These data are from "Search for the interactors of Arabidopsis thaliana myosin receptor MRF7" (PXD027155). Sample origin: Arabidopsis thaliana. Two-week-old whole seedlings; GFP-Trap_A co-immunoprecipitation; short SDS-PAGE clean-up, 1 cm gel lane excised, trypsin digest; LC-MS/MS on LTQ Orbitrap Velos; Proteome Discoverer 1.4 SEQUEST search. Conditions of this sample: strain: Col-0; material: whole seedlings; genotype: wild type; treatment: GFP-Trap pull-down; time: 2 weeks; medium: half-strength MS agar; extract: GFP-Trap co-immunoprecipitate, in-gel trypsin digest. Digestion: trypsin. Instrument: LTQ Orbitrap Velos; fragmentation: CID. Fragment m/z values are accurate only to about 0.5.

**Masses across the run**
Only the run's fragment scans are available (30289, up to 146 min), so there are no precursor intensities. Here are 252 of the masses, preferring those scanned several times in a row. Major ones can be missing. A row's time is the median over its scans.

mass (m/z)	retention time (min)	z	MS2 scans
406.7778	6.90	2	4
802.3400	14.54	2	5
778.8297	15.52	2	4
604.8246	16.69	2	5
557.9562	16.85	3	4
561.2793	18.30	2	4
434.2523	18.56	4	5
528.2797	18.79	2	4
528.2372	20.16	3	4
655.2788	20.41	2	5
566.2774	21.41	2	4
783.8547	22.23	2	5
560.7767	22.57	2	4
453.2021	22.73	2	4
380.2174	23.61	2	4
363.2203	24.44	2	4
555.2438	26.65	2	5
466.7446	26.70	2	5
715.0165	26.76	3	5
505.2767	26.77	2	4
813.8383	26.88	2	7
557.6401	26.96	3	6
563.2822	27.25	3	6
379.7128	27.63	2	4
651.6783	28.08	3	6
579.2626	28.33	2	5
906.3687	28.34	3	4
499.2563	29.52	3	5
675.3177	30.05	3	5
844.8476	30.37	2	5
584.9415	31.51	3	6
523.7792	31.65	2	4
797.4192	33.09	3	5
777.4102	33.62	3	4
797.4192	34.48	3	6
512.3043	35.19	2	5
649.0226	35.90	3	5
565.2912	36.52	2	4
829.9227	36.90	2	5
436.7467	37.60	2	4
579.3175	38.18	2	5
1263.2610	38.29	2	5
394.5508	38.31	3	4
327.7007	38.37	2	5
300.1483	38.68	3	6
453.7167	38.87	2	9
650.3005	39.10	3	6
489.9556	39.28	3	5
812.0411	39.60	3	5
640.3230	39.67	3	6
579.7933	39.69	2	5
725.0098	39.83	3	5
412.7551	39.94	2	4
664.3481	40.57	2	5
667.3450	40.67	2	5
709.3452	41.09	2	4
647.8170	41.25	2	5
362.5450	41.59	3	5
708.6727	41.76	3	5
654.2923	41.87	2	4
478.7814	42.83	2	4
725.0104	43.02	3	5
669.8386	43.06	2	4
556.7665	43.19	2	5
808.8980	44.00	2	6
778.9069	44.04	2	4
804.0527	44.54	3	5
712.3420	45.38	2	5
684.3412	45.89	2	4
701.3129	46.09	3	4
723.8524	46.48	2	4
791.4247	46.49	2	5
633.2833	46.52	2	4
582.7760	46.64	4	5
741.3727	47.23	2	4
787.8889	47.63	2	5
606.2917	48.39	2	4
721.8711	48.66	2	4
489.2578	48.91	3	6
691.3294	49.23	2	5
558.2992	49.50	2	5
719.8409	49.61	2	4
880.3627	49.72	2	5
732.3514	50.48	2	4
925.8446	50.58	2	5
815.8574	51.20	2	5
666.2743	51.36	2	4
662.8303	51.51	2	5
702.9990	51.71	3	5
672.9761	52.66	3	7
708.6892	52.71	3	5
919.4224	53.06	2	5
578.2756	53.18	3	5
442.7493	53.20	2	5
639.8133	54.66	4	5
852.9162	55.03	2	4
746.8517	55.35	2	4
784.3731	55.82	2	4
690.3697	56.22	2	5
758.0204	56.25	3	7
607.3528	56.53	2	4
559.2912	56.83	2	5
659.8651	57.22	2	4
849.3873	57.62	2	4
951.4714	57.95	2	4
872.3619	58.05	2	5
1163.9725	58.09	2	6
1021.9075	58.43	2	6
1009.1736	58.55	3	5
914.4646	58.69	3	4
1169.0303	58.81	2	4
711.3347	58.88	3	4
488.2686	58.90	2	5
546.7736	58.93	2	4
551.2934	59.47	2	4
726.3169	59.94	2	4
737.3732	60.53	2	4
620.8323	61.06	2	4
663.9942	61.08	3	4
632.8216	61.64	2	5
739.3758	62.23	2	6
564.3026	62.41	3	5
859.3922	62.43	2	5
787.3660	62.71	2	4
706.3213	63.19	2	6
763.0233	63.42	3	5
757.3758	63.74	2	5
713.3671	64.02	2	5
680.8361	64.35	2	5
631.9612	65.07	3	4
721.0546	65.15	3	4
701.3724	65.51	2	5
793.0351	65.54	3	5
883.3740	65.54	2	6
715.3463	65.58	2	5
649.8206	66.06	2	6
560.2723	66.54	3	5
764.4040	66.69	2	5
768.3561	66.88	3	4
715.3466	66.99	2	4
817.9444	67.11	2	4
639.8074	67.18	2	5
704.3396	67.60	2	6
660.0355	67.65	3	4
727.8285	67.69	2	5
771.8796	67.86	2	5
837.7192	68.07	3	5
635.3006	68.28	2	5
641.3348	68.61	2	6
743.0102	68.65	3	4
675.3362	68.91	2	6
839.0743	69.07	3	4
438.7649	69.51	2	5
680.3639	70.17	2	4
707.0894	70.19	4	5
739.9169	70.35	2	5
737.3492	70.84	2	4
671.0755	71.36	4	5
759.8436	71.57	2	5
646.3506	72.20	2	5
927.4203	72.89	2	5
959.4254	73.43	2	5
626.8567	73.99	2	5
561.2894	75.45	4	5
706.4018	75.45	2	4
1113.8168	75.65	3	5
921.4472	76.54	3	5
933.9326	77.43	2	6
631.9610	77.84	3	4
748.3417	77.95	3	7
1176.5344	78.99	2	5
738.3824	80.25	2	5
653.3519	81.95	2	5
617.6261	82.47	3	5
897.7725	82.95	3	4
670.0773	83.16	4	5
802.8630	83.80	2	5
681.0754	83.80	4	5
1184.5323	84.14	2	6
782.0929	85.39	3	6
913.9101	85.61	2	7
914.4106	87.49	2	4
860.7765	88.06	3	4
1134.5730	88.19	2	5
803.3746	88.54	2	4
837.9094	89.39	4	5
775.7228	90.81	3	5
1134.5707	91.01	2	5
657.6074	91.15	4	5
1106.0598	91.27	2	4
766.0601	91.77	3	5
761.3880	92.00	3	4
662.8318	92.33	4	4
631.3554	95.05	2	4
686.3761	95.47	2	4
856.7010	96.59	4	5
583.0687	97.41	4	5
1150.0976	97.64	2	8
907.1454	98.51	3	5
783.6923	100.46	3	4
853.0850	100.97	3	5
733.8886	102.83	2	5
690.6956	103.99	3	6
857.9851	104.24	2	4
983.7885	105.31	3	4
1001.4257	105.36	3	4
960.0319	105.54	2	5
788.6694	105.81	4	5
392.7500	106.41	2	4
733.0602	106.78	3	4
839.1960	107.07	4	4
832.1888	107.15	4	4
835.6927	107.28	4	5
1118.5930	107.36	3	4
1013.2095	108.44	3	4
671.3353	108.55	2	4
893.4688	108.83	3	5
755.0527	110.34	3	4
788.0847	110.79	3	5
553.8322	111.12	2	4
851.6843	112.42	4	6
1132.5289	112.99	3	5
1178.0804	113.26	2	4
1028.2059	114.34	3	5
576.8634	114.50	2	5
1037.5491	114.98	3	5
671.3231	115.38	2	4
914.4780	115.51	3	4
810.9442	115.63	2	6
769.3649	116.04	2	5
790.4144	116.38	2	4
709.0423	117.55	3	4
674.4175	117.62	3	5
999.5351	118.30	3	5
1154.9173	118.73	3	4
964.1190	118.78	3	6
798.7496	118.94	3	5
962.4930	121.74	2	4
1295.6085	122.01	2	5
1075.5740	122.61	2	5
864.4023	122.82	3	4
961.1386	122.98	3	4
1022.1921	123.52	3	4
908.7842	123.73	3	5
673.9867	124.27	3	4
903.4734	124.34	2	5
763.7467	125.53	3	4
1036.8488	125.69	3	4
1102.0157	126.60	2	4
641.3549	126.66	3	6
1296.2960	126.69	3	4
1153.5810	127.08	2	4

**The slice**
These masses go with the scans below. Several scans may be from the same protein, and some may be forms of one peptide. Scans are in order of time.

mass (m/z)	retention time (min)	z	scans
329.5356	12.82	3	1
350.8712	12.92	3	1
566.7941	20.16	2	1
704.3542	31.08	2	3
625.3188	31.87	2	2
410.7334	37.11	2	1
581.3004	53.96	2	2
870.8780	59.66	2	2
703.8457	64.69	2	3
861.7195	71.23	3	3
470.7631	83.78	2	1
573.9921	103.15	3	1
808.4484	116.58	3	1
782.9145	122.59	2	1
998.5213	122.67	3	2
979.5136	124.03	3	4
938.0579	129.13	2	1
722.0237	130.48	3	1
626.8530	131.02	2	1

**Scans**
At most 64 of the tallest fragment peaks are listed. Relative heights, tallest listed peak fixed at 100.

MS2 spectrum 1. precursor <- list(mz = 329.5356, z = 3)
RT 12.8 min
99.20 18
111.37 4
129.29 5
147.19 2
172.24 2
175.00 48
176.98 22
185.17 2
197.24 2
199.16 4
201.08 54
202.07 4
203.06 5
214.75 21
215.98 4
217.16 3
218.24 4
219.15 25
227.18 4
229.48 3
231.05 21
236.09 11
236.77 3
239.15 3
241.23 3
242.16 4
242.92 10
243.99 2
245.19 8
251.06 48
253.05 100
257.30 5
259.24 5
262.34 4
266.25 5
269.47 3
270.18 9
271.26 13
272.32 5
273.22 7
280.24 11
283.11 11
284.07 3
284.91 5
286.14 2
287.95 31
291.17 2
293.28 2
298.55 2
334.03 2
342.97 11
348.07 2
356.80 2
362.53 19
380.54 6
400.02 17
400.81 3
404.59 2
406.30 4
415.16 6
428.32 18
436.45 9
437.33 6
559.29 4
Top candidate: IKTDTPIAK
Certainty: near certain
From: NADH dehydrogenase [ubiquinone] iron-sulfur protein 1, mitochondrial (EMB1467, Q9FGI6)
Explained peaks: 201.08 = y2-NH3, 214.75 = y4^2, 428.32 = y4, 271.26 = b5-H2O^2, 280.24 = b5^2, 218.24 = y2, 242.16 = b2, 559.29 = b5, 147.19 = y1

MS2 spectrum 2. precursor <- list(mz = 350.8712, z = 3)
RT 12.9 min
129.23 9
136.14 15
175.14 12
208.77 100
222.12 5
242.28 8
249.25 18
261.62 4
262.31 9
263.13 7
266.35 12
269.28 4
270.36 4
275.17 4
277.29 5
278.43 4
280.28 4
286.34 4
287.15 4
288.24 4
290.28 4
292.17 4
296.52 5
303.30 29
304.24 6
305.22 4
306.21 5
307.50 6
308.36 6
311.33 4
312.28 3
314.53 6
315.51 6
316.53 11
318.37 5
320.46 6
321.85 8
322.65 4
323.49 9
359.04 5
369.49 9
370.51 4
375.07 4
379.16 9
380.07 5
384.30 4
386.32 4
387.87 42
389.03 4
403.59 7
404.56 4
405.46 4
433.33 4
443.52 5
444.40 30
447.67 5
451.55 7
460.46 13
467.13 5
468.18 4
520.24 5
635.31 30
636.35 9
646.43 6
Top candidate: YLKDDLKR
Certainty: near certain
From: Long-chain-fatty-acid--[acyl-carrier-protein] ligase AEE15, chloroplastic (AAE15, Q8W471)
Explained peaks: 208.77 = y3^2, 387.87 = y6^2, 635.31 = b5, 444.40 = y7^2, 303.30 = y2, 249.25 = a2, 136.14 = imm. Y, 266.35 = y4^2, 175.14 = y1, 636.35 = b5 iso1, 646.43 = y5, 520.24 = b4, 277.29 = b2

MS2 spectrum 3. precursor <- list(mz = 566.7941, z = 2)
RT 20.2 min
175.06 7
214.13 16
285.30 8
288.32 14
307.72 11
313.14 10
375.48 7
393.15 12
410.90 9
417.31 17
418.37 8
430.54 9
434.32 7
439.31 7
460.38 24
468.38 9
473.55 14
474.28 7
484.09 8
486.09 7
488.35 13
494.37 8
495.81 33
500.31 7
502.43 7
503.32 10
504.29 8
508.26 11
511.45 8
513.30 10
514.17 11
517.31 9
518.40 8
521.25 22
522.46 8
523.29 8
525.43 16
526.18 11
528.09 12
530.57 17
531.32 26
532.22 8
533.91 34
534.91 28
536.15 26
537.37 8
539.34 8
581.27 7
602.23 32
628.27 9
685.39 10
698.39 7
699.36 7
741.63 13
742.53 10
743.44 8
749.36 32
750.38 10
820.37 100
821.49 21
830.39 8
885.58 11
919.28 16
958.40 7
Top candidate: AAAVAM[+15.9949]NAEIR
Certainty: near certain
From: Syntaxin-71 (SYP71, Q9SF29)
Explained peaks: 820.37 = y7, 495.81 = y9^2, 602.23 = y5, 749.36 = y6, 531.32 = b6, 460.38 = y8^2, 821.49 = y7 iso1, 417.31 = y3, 919.28 = y8, 214.13 = b3, 288.32 = y2, 488.35 = y4, 513.30 = b6-H2O, 750.38 = y6 iso1, 313.14 = b4, 628.27 = b7-NH3, 410.90 = y7^2, 532.22 = b6 iso1, 285.30 = a4, 699.36 = b8-NH3, 698.39 = b8-H2O, 958.40 = b10, 375.48 = y6^2, 175.06 = y1

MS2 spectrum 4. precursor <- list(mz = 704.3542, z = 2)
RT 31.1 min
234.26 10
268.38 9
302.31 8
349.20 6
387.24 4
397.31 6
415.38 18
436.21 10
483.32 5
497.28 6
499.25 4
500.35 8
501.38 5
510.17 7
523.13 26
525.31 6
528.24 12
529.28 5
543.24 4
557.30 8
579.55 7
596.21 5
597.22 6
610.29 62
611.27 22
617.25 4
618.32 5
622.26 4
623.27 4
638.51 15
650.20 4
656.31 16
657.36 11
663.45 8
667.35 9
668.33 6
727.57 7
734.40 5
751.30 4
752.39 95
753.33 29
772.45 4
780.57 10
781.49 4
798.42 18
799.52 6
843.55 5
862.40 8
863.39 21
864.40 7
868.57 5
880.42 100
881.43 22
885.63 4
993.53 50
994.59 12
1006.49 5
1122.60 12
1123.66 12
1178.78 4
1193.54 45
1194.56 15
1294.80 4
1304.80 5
Top candidate: ITAELQAASSSDSK
Certainty: near certain
From: Beta carbonic anhydrase 2, chloroplastic (BCA2, P42737)
Explained peaks: 880.42 = y9, 752.39 = y8, 610.29 = y6, 993.53 = y10, 1193.54 = y12, 753.33 = y8 iso1, 523.13 = y5, 611.27 = y6 iso1, 881.43 = y9 iso1, 863.39 = y9-NH3, 415.38 = b4, 798.42 = b8, 656.31 = b6, 638.51 = b6-H2O, 1194.56 = y12 iso1, 994.59 = y10 iso1, 528.24 = b5, 1122.60 = y11, 780.57 = b8-H2O, 436.21 = y4, 234.26 = y2, 862.40 = y9-H2O, 500.35 = a5, 864.40 = y9-NH3 iso1, 510.17 = b5-H2O, 397.31 = b4-H2O, 799.52 = b8 iso1, 497.28 = y10^2, 597.22 = y12^2, 349.20 = y3, 868.57 = b9-NH3, 734.40 = y8-H2O, 529.28 = b5 iso1, 885.63 = b9, 387.24 = a4

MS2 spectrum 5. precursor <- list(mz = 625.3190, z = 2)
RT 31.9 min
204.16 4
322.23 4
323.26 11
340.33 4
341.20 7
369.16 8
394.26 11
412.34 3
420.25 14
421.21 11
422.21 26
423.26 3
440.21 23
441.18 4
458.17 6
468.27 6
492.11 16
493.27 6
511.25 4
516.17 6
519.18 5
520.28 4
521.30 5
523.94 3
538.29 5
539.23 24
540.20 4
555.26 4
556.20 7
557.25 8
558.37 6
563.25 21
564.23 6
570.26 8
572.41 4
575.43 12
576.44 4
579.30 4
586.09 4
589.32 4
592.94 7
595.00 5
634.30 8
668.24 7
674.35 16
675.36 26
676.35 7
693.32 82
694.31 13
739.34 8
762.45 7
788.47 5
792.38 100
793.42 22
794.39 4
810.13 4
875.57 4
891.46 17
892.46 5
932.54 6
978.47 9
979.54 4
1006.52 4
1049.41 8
Top candidate: EAASVVSSVSEGK
Certainty: near certain
From: Glycine--tRNA ligase, mitochondrial 1 (At1g29880, O23627)
Explained peaks: 792.38 = y8, 693.32 = y7, 675.36 = y7-H2O, 539.23 = b6-H2O, 440.21 = b5-H2O, 793.42 = y8 iso1, 891.46 = y9, 420.25 = y4, 694.31 = y7 iso1, 978.47 = y10, 557.25 = b6, 341.20 = b4-H2O, 458.17 = b5, 519.18 = y5, 892.46 = y9 iso1, 979.54 = y10 iso1, 540.20 = b6-H2O iso1, 204.16 = y2, 589.32 = y6-NH3

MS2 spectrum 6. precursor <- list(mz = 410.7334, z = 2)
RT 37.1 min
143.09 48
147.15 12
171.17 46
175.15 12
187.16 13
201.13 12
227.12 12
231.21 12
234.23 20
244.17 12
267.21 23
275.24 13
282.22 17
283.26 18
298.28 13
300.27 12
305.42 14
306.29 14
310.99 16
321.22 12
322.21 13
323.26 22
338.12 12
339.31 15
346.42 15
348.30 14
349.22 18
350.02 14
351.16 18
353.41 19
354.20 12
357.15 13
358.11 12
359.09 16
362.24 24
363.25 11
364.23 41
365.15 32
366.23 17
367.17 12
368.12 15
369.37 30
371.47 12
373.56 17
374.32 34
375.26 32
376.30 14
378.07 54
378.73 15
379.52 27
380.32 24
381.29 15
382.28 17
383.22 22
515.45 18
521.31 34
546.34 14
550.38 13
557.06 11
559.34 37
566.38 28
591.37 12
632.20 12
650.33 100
Top candidate: GIEFVQK
Certainty: toss-up
Other contenders: GLEFVQK [toss-up]
Mass alone cannot separate the I and L versions.
From: hypothetical protein (AT9943_LOCUS14298, A0A7G2EWY5)
Explained peaks for the leading candidate: 650.33 = y5, 143.09 = a2, 171.17 = b2, 521.31 = y4, 374.32 = y3, 282.22 = b3-H2O, 546.34 = b5, 275.24 = y2, 300.27 = b3, 147.15 = y1

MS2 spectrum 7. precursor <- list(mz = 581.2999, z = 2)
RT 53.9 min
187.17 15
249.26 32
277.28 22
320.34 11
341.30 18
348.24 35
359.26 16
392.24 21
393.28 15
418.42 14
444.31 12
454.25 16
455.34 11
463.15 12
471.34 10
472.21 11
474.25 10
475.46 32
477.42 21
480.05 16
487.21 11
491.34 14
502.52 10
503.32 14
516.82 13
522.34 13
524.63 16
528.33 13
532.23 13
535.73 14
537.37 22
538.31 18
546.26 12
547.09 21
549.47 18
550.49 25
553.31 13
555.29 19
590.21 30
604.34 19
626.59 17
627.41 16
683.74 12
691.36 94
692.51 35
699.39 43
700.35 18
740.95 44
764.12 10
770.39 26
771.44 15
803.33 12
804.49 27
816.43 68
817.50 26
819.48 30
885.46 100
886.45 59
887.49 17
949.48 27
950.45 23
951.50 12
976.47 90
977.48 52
Top candidate: LYDADPQALR
Certainty: near certain
From: Glucan endo-1,3-beta-glucosidase 10 (At5g42100, Q9FHX5)
Explained peaks: 885.46 = y8, 886.45 = y8 iso1, 699.39 = y6, 249.26 = a2, 770.39 = y7, 277.28 = b2, 392.24 = b3, 341.30 = y3-H2O or y6-H2O^2, 700.35 = y6 iso1, 359.26 = y3, 771.44 = y7 iso1, 463.15 = b4, 803.33 = b7, 487.21 = y4

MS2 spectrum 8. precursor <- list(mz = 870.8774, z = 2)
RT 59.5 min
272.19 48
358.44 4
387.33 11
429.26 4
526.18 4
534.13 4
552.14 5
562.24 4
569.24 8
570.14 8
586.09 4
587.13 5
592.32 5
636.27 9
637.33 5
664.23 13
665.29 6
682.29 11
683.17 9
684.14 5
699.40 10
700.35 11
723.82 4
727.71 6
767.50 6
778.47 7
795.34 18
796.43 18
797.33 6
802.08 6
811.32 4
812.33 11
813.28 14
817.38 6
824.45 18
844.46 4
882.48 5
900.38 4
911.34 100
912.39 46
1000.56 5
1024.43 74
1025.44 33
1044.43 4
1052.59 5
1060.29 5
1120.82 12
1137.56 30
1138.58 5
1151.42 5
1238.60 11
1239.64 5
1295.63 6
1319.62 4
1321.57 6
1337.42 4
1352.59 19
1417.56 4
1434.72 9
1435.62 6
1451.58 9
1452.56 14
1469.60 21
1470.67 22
Top candidate: C[+57.0215]NNGGTIISC[+57.0215]NYDPR
Certainty: near certain
From: Pathogenesis-related protein 1 (At2g14610, P33154)
Explained peaks: 911.34 = y7, 1024.43 = y8, 272.19 = y2, 912.39 = y7 iso1, 1025.44 = y8 iso1, 1137.56 = y9, 1470.67 = b13 iso1, 1469.60 = b13, 1352.59 = y12, 824.45 = y6, 1452.56 = b13-NH3, 813.28 = b8-NH3, 664.23 = y5, 812.33 = b8-H2O, 1238.60 = y10, 700.35 = b7-NH3, 387.33 = y3, 699.40 = b7-H2O, 1451.58 = b13-H2O, 569.24 = y9^2, 665.29 = y5 iso1, 1295.63 = y11, 1239.64 = y10 iso1, 587.13 = b6-NH3, 1138.58 = y9 iso1, 429.26 = b4-NH3, 586.09 = b6-H2O, 900.38 = b9-NH3

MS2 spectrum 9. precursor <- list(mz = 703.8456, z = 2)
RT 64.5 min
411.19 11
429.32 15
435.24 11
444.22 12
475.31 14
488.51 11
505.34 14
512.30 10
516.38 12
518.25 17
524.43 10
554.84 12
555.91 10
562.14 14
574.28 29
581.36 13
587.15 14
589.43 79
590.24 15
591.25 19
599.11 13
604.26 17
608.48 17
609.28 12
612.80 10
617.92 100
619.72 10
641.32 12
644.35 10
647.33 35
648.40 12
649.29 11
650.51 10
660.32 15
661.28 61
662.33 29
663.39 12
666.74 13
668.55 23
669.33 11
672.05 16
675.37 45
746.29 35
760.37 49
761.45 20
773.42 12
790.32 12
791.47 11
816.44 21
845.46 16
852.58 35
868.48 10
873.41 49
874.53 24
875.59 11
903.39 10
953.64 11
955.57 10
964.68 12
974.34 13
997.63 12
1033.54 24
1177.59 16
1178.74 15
Top candidate: GDPTYLVVEND[+57.0215]K
Certainty: likely
From: Cytochrome b6-f complex iron-sulfur subunit, chloroplastic (petC, Q9ZR03), if the peptide is right
Explained peaks: 617.92 = y10^2, 661.28 = y5, 873.41 = y7, 760.37 = y6, 675.37 = y11^2, 746.29 = b7, 647.33 = b6, 662.33 = y5 iso1, 874.53 = y7 iso1, 761.45 = y6 iso1, 845.46 = b8, 562.14 = y4, 648.40 = b6 iso1

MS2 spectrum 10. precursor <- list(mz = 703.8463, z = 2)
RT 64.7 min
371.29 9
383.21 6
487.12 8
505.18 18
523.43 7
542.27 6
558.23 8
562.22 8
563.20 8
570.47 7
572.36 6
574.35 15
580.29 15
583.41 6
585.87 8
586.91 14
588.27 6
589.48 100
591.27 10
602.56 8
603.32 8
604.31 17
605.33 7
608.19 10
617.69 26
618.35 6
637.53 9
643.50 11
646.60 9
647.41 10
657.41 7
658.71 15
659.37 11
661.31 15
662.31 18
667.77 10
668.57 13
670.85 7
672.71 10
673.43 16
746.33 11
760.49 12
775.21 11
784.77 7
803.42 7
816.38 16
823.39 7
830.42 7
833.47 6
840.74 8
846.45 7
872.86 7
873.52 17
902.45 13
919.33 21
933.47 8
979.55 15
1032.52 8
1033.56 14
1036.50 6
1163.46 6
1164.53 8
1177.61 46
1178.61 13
Top candidate: [+57.0215]-GDPTYLVVENDK
Certainty: toss-up
Other contenders: GD[+57.0215]PTYLVVENDK [long shot]
The site of the modification is ambiguous.
From: Cytochrome b6-f complex iron-sulfur subunit, chloroplastic (petC, Q9ZR03), if the peptide is right
Explained peaks for the leading candidate: 589.48 = y10^2, 1177.61 = y10, 505.18 = y4, 604.31 = y5, 816.38 = y7, 979.55 = y8, 902.45 = b8, 1178.61 = y10 iso1, 591.27 = b5, 563.20 = a5, 605.33 = y5 iso1, 803.42 = b7

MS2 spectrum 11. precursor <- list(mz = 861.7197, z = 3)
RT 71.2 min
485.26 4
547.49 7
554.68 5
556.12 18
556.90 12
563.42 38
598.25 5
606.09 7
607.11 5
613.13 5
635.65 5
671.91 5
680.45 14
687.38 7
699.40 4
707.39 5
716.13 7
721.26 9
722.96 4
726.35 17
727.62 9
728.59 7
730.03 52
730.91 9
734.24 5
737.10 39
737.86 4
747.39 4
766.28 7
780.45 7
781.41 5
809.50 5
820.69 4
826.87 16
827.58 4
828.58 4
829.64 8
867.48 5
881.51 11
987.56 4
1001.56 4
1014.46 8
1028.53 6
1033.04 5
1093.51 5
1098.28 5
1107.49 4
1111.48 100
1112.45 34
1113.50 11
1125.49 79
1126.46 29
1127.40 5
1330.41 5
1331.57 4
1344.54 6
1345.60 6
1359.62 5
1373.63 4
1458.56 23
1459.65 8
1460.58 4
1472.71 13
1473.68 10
Top candidate: [+57.0215]-GNQKNVVESLEAM[+15.9949]NEEEAMEMK
Certainty: long shot
From: Glycine--tRNA ligase, mitochondrial 1 (At1g29880, O23627), if the peptide is right
Explained peaks: 737.10 = b13^2 or y19-H2O^3, 556.12 = y9^2, 680.45 = b6-H2O, 721.26 = y6-NH3, 1014.46 = b18-H2O^2, 829.64 = y14^2, 780.45 = b7-NH3, 1093.51 = y9-NH3, 867.48 = y7, 485.26 = b4

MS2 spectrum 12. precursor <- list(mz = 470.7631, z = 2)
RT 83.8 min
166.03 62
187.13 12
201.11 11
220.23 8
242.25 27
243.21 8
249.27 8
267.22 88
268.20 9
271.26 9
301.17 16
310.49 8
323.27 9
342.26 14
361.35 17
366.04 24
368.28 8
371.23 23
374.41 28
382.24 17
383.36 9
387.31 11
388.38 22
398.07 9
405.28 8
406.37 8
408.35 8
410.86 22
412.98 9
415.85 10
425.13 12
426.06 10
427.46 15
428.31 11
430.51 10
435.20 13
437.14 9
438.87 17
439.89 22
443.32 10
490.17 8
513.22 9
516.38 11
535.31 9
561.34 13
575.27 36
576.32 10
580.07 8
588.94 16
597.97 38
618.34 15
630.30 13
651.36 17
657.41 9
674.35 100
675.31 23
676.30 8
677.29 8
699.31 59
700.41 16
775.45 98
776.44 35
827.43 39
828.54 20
Top candidate: IKEGFVTF
Certainty: near certain
From: Beta carbonic anhydrase 2, chloroplastic (BCA2, P42737)
Explained peaks: 674.35 = b6, 775.45 = b7, 267.22 = y2, 166.03 = y1, 699.31 = y6, 827.43 = y7, 575.27 = b5, 776.44 = b7 iso1, 242.25 = b2, 675.31 = b6 iso1, 371.23 = b3, 828.54 = y7 iso1, 700.41 = y6 iso1, 576.32 = b5 iso1, 513.22 = y4

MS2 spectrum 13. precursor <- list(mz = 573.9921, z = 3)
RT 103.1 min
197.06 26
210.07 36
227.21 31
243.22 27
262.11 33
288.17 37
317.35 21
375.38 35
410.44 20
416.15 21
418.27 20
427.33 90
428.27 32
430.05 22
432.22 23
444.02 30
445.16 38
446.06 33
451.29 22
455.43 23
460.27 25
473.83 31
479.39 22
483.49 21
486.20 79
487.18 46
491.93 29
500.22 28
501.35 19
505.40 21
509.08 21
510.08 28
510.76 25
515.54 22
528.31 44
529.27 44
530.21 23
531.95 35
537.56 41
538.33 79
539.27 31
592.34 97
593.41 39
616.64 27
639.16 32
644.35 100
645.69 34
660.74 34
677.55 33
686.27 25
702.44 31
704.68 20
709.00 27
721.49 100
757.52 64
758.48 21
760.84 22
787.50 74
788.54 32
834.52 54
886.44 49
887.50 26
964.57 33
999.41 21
Top candidate: SLKDTVIELEFQGIK
Certainty: near certain
From: V-type proton ATPase catalytic subunit A (VHA-A, O23654)
Explained peaks: 644.35 = b6, 721.49 = y6, 592.34 = y5, 787.50 = b14^2, 757.52 = b7, 834.52 = y7, 886.44 = b8, 593.41 = y5 iso1, 445.16 = y4, 639.16 = y11^2, 702.44 = b12^2, 444.02 = b8^2, 500.22 = b9^2, 243.22 = y2-NH3, 887.50 = b8 iso1, 760.84 = y13^2, 999.41 = b9, 317.35 = y3, 758.48 = b7 iso1

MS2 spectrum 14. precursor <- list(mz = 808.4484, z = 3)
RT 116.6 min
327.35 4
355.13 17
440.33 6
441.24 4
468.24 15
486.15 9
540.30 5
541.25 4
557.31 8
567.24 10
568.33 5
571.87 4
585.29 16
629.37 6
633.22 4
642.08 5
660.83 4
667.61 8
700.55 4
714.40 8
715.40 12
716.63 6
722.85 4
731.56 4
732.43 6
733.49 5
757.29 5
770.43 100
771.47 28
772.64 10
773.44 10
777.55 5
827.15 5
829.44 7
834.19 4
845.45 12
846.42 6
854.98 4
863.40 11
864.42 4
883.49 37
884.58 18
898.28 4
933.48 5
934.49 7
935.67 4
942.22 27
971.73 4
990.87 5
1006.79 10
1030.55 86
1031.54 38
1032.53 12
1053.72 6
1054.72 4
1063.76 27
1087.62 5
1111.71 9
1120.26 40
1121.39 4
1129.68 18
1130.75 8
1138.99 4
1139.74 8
Top candidate: no confident match

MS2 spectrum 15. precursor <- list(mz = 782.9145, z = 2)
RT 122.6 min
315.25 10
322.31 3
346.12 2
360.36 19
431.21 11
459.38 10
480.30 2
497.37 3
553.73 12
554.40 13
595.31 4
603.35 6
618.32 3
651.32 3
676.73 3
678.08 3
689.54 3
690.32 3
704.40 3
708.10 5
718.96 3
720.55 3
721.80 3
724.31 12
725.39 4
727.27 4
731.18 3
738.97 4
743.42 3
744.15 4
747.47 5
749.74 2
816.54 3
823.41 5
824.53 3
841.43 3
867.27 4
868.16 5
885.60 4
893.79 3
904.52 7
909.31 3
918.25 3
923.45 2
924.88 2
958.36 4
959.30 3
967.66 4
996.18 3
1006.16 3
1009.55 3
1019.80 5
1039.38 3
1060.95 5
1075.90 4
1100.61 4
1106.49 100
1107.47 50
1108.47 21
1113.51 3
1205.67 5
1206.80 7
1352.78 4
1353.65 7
Top candidate: VLFVPWVETD[+57.0215]FR
Certainty: likely
Other contenders: VLFVPWVE[+57.0215]TDFR [long shot]
The site of the modification is ambiguous.
From: Cytochrome b6-f complex iron-sulfur subunit, chloroplastic (petC, Q9ZR03), if the peptide is right
Explained peaks for the leading candidate: 1106.49 = y8, 1107.47 = y8 iso1, 360.36 = b3, 553.73 = y8^2, 724.31 = y5, 431.21 = a4, 459.38 = b4, 603.35 = y9^2, 1205.67 = y9, 823.41 = y6, 725.39 = y5 iso1, 1352.78 = y10, 595.31 = y4, 824.53 = y6 iso1, 1009.55 = y7, 322.31 = y2

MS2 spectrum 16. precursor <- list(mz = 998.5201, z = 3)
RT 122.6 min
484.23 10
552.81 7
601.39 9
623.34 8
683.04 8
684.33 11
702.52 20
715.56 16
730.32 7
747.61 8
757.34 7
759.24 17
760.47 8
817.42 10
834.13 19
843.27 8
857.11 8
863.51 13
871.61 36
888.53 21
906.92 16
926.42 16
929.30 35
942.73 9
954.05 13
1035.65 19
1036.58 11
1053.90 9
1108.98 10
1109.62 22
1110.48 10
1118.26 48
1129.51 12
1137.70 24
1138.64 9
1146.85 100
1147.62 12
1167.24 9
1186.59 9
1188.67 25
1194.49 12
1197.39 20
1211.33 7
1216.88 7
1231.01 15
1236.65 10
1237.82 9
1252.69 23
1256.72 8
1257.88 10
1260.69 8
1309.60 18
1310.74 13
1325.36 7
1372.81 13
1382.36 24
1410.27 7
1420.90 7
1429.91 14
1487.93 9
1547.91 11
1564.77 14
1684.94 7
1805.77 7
Top candidate: unassigned

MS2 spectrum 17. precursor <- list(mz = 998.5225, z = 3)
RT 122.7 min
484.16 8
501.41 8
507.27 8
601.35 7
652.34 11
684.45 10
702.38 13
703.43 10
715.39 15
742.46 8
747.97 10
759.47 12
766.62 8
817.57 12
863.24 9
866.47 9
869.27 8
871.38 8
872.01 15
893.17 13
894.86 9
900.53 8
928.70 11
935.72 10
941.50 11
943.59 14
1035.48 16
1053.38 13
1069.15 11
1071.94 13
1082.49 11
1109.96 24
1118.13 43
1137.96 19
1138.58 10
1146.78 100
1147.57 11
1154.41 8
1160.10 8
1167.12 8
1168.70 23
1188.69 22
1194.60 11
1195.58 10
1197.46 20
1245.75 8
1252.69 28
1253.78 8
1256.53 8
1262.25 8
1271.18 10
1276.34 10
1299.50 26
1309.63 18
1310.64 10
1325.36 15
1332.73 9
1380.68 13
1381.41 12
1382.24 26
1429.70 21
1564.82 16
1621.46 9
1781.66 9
Top candidate: no confident match

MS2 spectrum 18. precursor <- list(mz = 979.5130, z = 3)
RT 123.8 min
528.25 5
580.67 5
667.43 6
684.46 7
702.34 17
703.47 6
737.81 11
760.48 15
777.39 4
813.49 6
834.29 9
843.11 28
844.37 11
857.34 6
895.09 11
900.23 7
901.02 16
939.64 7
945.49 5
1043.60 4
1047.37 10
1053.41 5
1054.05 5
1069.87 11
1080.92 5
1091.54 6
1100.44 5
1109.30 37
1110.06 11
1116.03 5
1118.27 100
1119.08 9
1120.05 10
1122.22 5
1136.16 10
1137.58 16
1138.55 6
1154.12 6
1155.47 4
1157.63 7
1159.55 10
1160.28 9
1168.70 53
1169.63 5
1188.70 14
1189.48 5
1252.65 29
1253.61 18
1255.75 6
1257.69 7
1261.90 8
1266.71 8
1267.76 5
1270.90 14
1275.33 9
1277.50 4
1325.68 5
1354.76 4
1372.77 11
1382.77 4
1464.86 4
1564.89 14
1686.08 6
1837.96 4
Top candidate: EAPVGFTPPQLDPNTPSPIFAGSTGGLLR
Certainty: very likely
From: Photosystem I reaction center subunit II-1, chloroplastic (psaD1, Q9S7H1) (or a close relative)
Explained peaks: 1118.27 = y22^2, 1168.70 = y23^2, 1252.65 = b12, 843.11 = y17^2, 1253.61 = b12 iso1, 702.34 = b7, 1137.58 = b11, 760.48 = y8, 1188.70 = y12, 1270.90 = y25^2, 1564.89 = b15, 737.81 = y15^2, 1372.77 = y14, 1069.87 = y21^2, 1159.55 = y23-H2O^2, 1257.69 = y13-H2O, 1091.54 = y11, 813.49 = y9-H2O, 1138.55 = b11 iso1, 1354.76 = y14-H2O

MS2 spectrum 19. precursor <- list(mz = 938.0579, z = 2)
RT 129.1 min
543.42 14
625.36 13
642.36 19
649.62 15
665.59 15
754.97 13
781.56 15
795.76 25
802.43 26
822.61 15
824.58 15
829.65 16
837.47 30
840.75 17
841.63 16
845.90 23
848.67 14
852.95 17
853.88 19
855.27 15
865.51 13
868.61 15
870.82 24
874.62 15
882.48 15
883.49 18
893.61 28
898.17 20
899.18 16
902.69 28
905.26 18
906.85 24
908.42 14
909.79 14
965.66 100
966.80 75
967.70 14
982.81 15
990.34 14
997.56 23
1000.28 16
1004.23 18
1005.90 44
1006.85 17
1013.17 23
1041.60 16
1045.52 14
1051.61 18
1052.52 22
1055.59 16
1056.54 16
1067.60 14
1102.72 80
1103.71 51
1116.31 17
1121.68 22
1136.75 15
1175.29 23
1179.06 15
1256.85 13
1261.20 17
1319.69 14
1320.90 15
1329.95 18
Top candidate: WVLFNLHPLLSIGLPR
Certainty: near certain
From: Allene oxide synthase, chloroplastic (CYP74A, Q96242)
Explained peaks: 965.66 = y9, 1102.72 = y10, 966.80 = y9 iso1, 1103.71 = y10 iso1, 893.61 = b7-NH3, 795.76 = y14^2, 642.36 = y6 or b5-H2O, 1329.95 = y12, 665.59 = y12^2, 882.48 = a7, 1320.90 = b11, 868.61 = y8, 625.36 = y6-NH3

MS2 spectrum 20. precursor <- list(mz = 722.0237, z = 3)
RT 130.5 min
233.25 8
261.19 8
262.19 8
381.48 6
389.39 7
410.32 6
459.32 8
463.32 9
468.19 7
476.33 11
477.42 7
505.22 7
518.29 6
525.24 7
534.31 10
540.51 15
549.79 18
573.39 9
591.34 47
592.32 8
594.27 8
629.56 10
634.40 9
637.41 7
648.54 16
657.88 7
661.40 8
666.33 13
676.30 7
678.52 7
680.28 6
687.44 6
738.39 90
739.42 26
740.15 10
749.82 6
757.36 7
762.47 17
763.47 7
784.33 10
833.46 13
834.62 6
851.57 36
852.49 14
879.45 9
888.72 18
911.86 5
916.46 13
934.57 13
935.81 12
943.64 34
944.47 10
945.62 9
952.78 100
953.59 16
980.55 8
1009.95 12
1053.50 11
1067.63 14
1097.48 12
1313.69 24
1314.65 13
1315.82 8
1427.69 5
Top candidate: IFPEFQATYSELFDSLEK
Certainty: near certain
From: Allene oxide synthase, chloroplastic (CYP74A, Q96242)
Explained peaks: 952.78 = y16^2, 738.39 = y6, 591.34 = y5, 851.57 = y7, 943.64 = y16-H2O^2, 739.42 = y6 iso1, 1313.69 = b11, 888.72 = b15^2, 762.47 = b6, 648.54 = b11-H2O^2, 540.51 = b9-H2O^2, 852.49 = y7 iso1, 1067.63 = y9, 666.33 = y11^2, 934.57 = b8, 1314.65 = b11 iso1, 916.46 = b8-H2O, 833.46 = b7, 1009.95 = b17^2, 1097.48 = b9, 476.33 = y4, 534.31 = y9^2, 879.45 = b15-H2O^2, 634.40 = b5, 573.39 = y5-H2O, 592.32 = y5 iso1, 459.32 = y4-NH3 or a4, 261.19 = b2, 980.55 = y8, 233.25 = a2, 763.47 = b6 iso1, 525.24 = y9-H2O^2, 389.39 = y3, 834.62 = b7 iso1

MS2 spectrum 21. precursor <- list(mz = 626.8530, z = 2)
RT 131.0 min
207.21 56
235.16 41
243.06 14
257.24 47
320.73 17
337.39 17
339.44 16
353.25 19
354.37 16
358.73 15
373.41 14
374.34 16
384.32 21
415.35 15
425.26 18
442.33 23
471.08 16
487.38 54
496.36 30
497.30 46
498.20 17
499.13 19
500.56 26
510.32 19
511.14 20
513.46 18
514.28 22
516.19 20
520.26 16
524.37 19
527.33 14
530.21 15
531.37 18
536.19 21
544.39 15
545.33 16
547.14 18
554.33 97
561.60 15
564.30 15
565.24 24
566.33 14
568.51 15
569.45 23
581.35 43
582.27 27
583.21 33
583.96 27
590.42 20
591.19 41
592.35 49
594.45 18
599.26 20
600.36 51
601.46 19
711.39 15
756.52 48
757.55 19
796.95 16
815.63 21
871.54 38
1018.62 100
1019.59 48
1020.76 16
Top candidate: SFFDGVLNLLK
Certainty: near certain
From: Glucose-methanol-choline oxidoreductase N-terminal domain-containing protein (At3g56060, A0A5S9XLF4)
Explained peaks: 1018.62 = y9, 554.33 = b5, 207.21 = a2, 487.38 = y4, 600.36 = y5, 1019.59 = y9 iso1, 756.52 = y7, 497.30 = b4, 235.16 = b2, 871.54 = y8, 536.19 = b5-H2O, 757.55 = y7 iso1, 601.46 = y5 iso1, 498.20 = b4 iso1, 373.41 = y3

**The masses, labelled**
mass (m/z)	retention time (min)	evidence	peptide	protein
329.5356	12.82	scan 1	IKTDTPIAK	EMB1467
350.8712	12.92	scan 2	YLKDDLKR	AAE15
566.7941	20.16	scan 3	AAAVAM[+15.9949]NAEIR	SYP71
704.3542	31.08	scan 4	ITAELQAASSSDSK	BCA2
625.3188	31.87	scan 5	EAASVVSSVSEGK	At1g29880
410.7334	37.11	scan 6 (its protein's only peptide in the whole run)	GIEFVQK (I or L uncertain)	hypothetical protein (A0A7G2EWY5) (rests on one peptide)
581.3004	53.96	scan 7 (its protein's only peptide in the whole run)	LYDADPQALR	At5g42100 (rests on one peptide)
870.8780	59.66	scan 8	C[+57.0215]NNGGTIISC[+57.0215]NYDPR	At2g14610
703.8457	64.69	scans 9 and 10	GDPTYLVVEND[+57.0215]K (uncertain)	petC, if the peptide is right
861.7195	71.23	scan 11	[+57.0215]-GNQKNVVESLEAM[+15.9949]NEEEAMEMK (only a guess)	At1g29880, if the peptide is right
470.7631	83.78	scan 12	IKEGFVTF	BCA2
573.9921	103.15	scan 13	SLKDTVIELEFQGIK	VHA-A
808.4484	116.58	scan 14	unlabelled	-
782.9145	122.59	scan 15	VLFVPWVETD[+57.0215]FR (uncertain)	petC, if the peptide is right
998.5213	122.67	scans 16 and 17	unlabelled	-
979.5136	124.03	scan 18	EAPVGFTPPQLDPNTPSPIFAGSTGGLLR	psaD1 (or a close relative)
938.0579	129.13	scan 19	WVLFNLHPLLSIGLPR	CYP74A
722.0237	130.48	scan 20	IFPEFQATYSELFDSLEK	CYP74A
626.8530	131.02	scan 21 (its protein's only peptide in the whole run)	SFFDGVLNLLK	Glucose-methanol-choline oxidoreductase N-terminal domain-containing protein (A0A5S9XLF4) (rests on one peptide)

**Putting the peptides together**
- Scans 4 and 12: 2 peptides of Beta carbonic anhydrase 2, chloroplastic (BCA2, P42737). These scans cover residues 106-119 and 127-134 of its 331 residues.
- Scans 19 and 20: 2 peptides of Allene oxide synthase, chloroplastic (CYP74A, Q96242). These scans cover residues 182-199 and 246-261 of its 518 residues.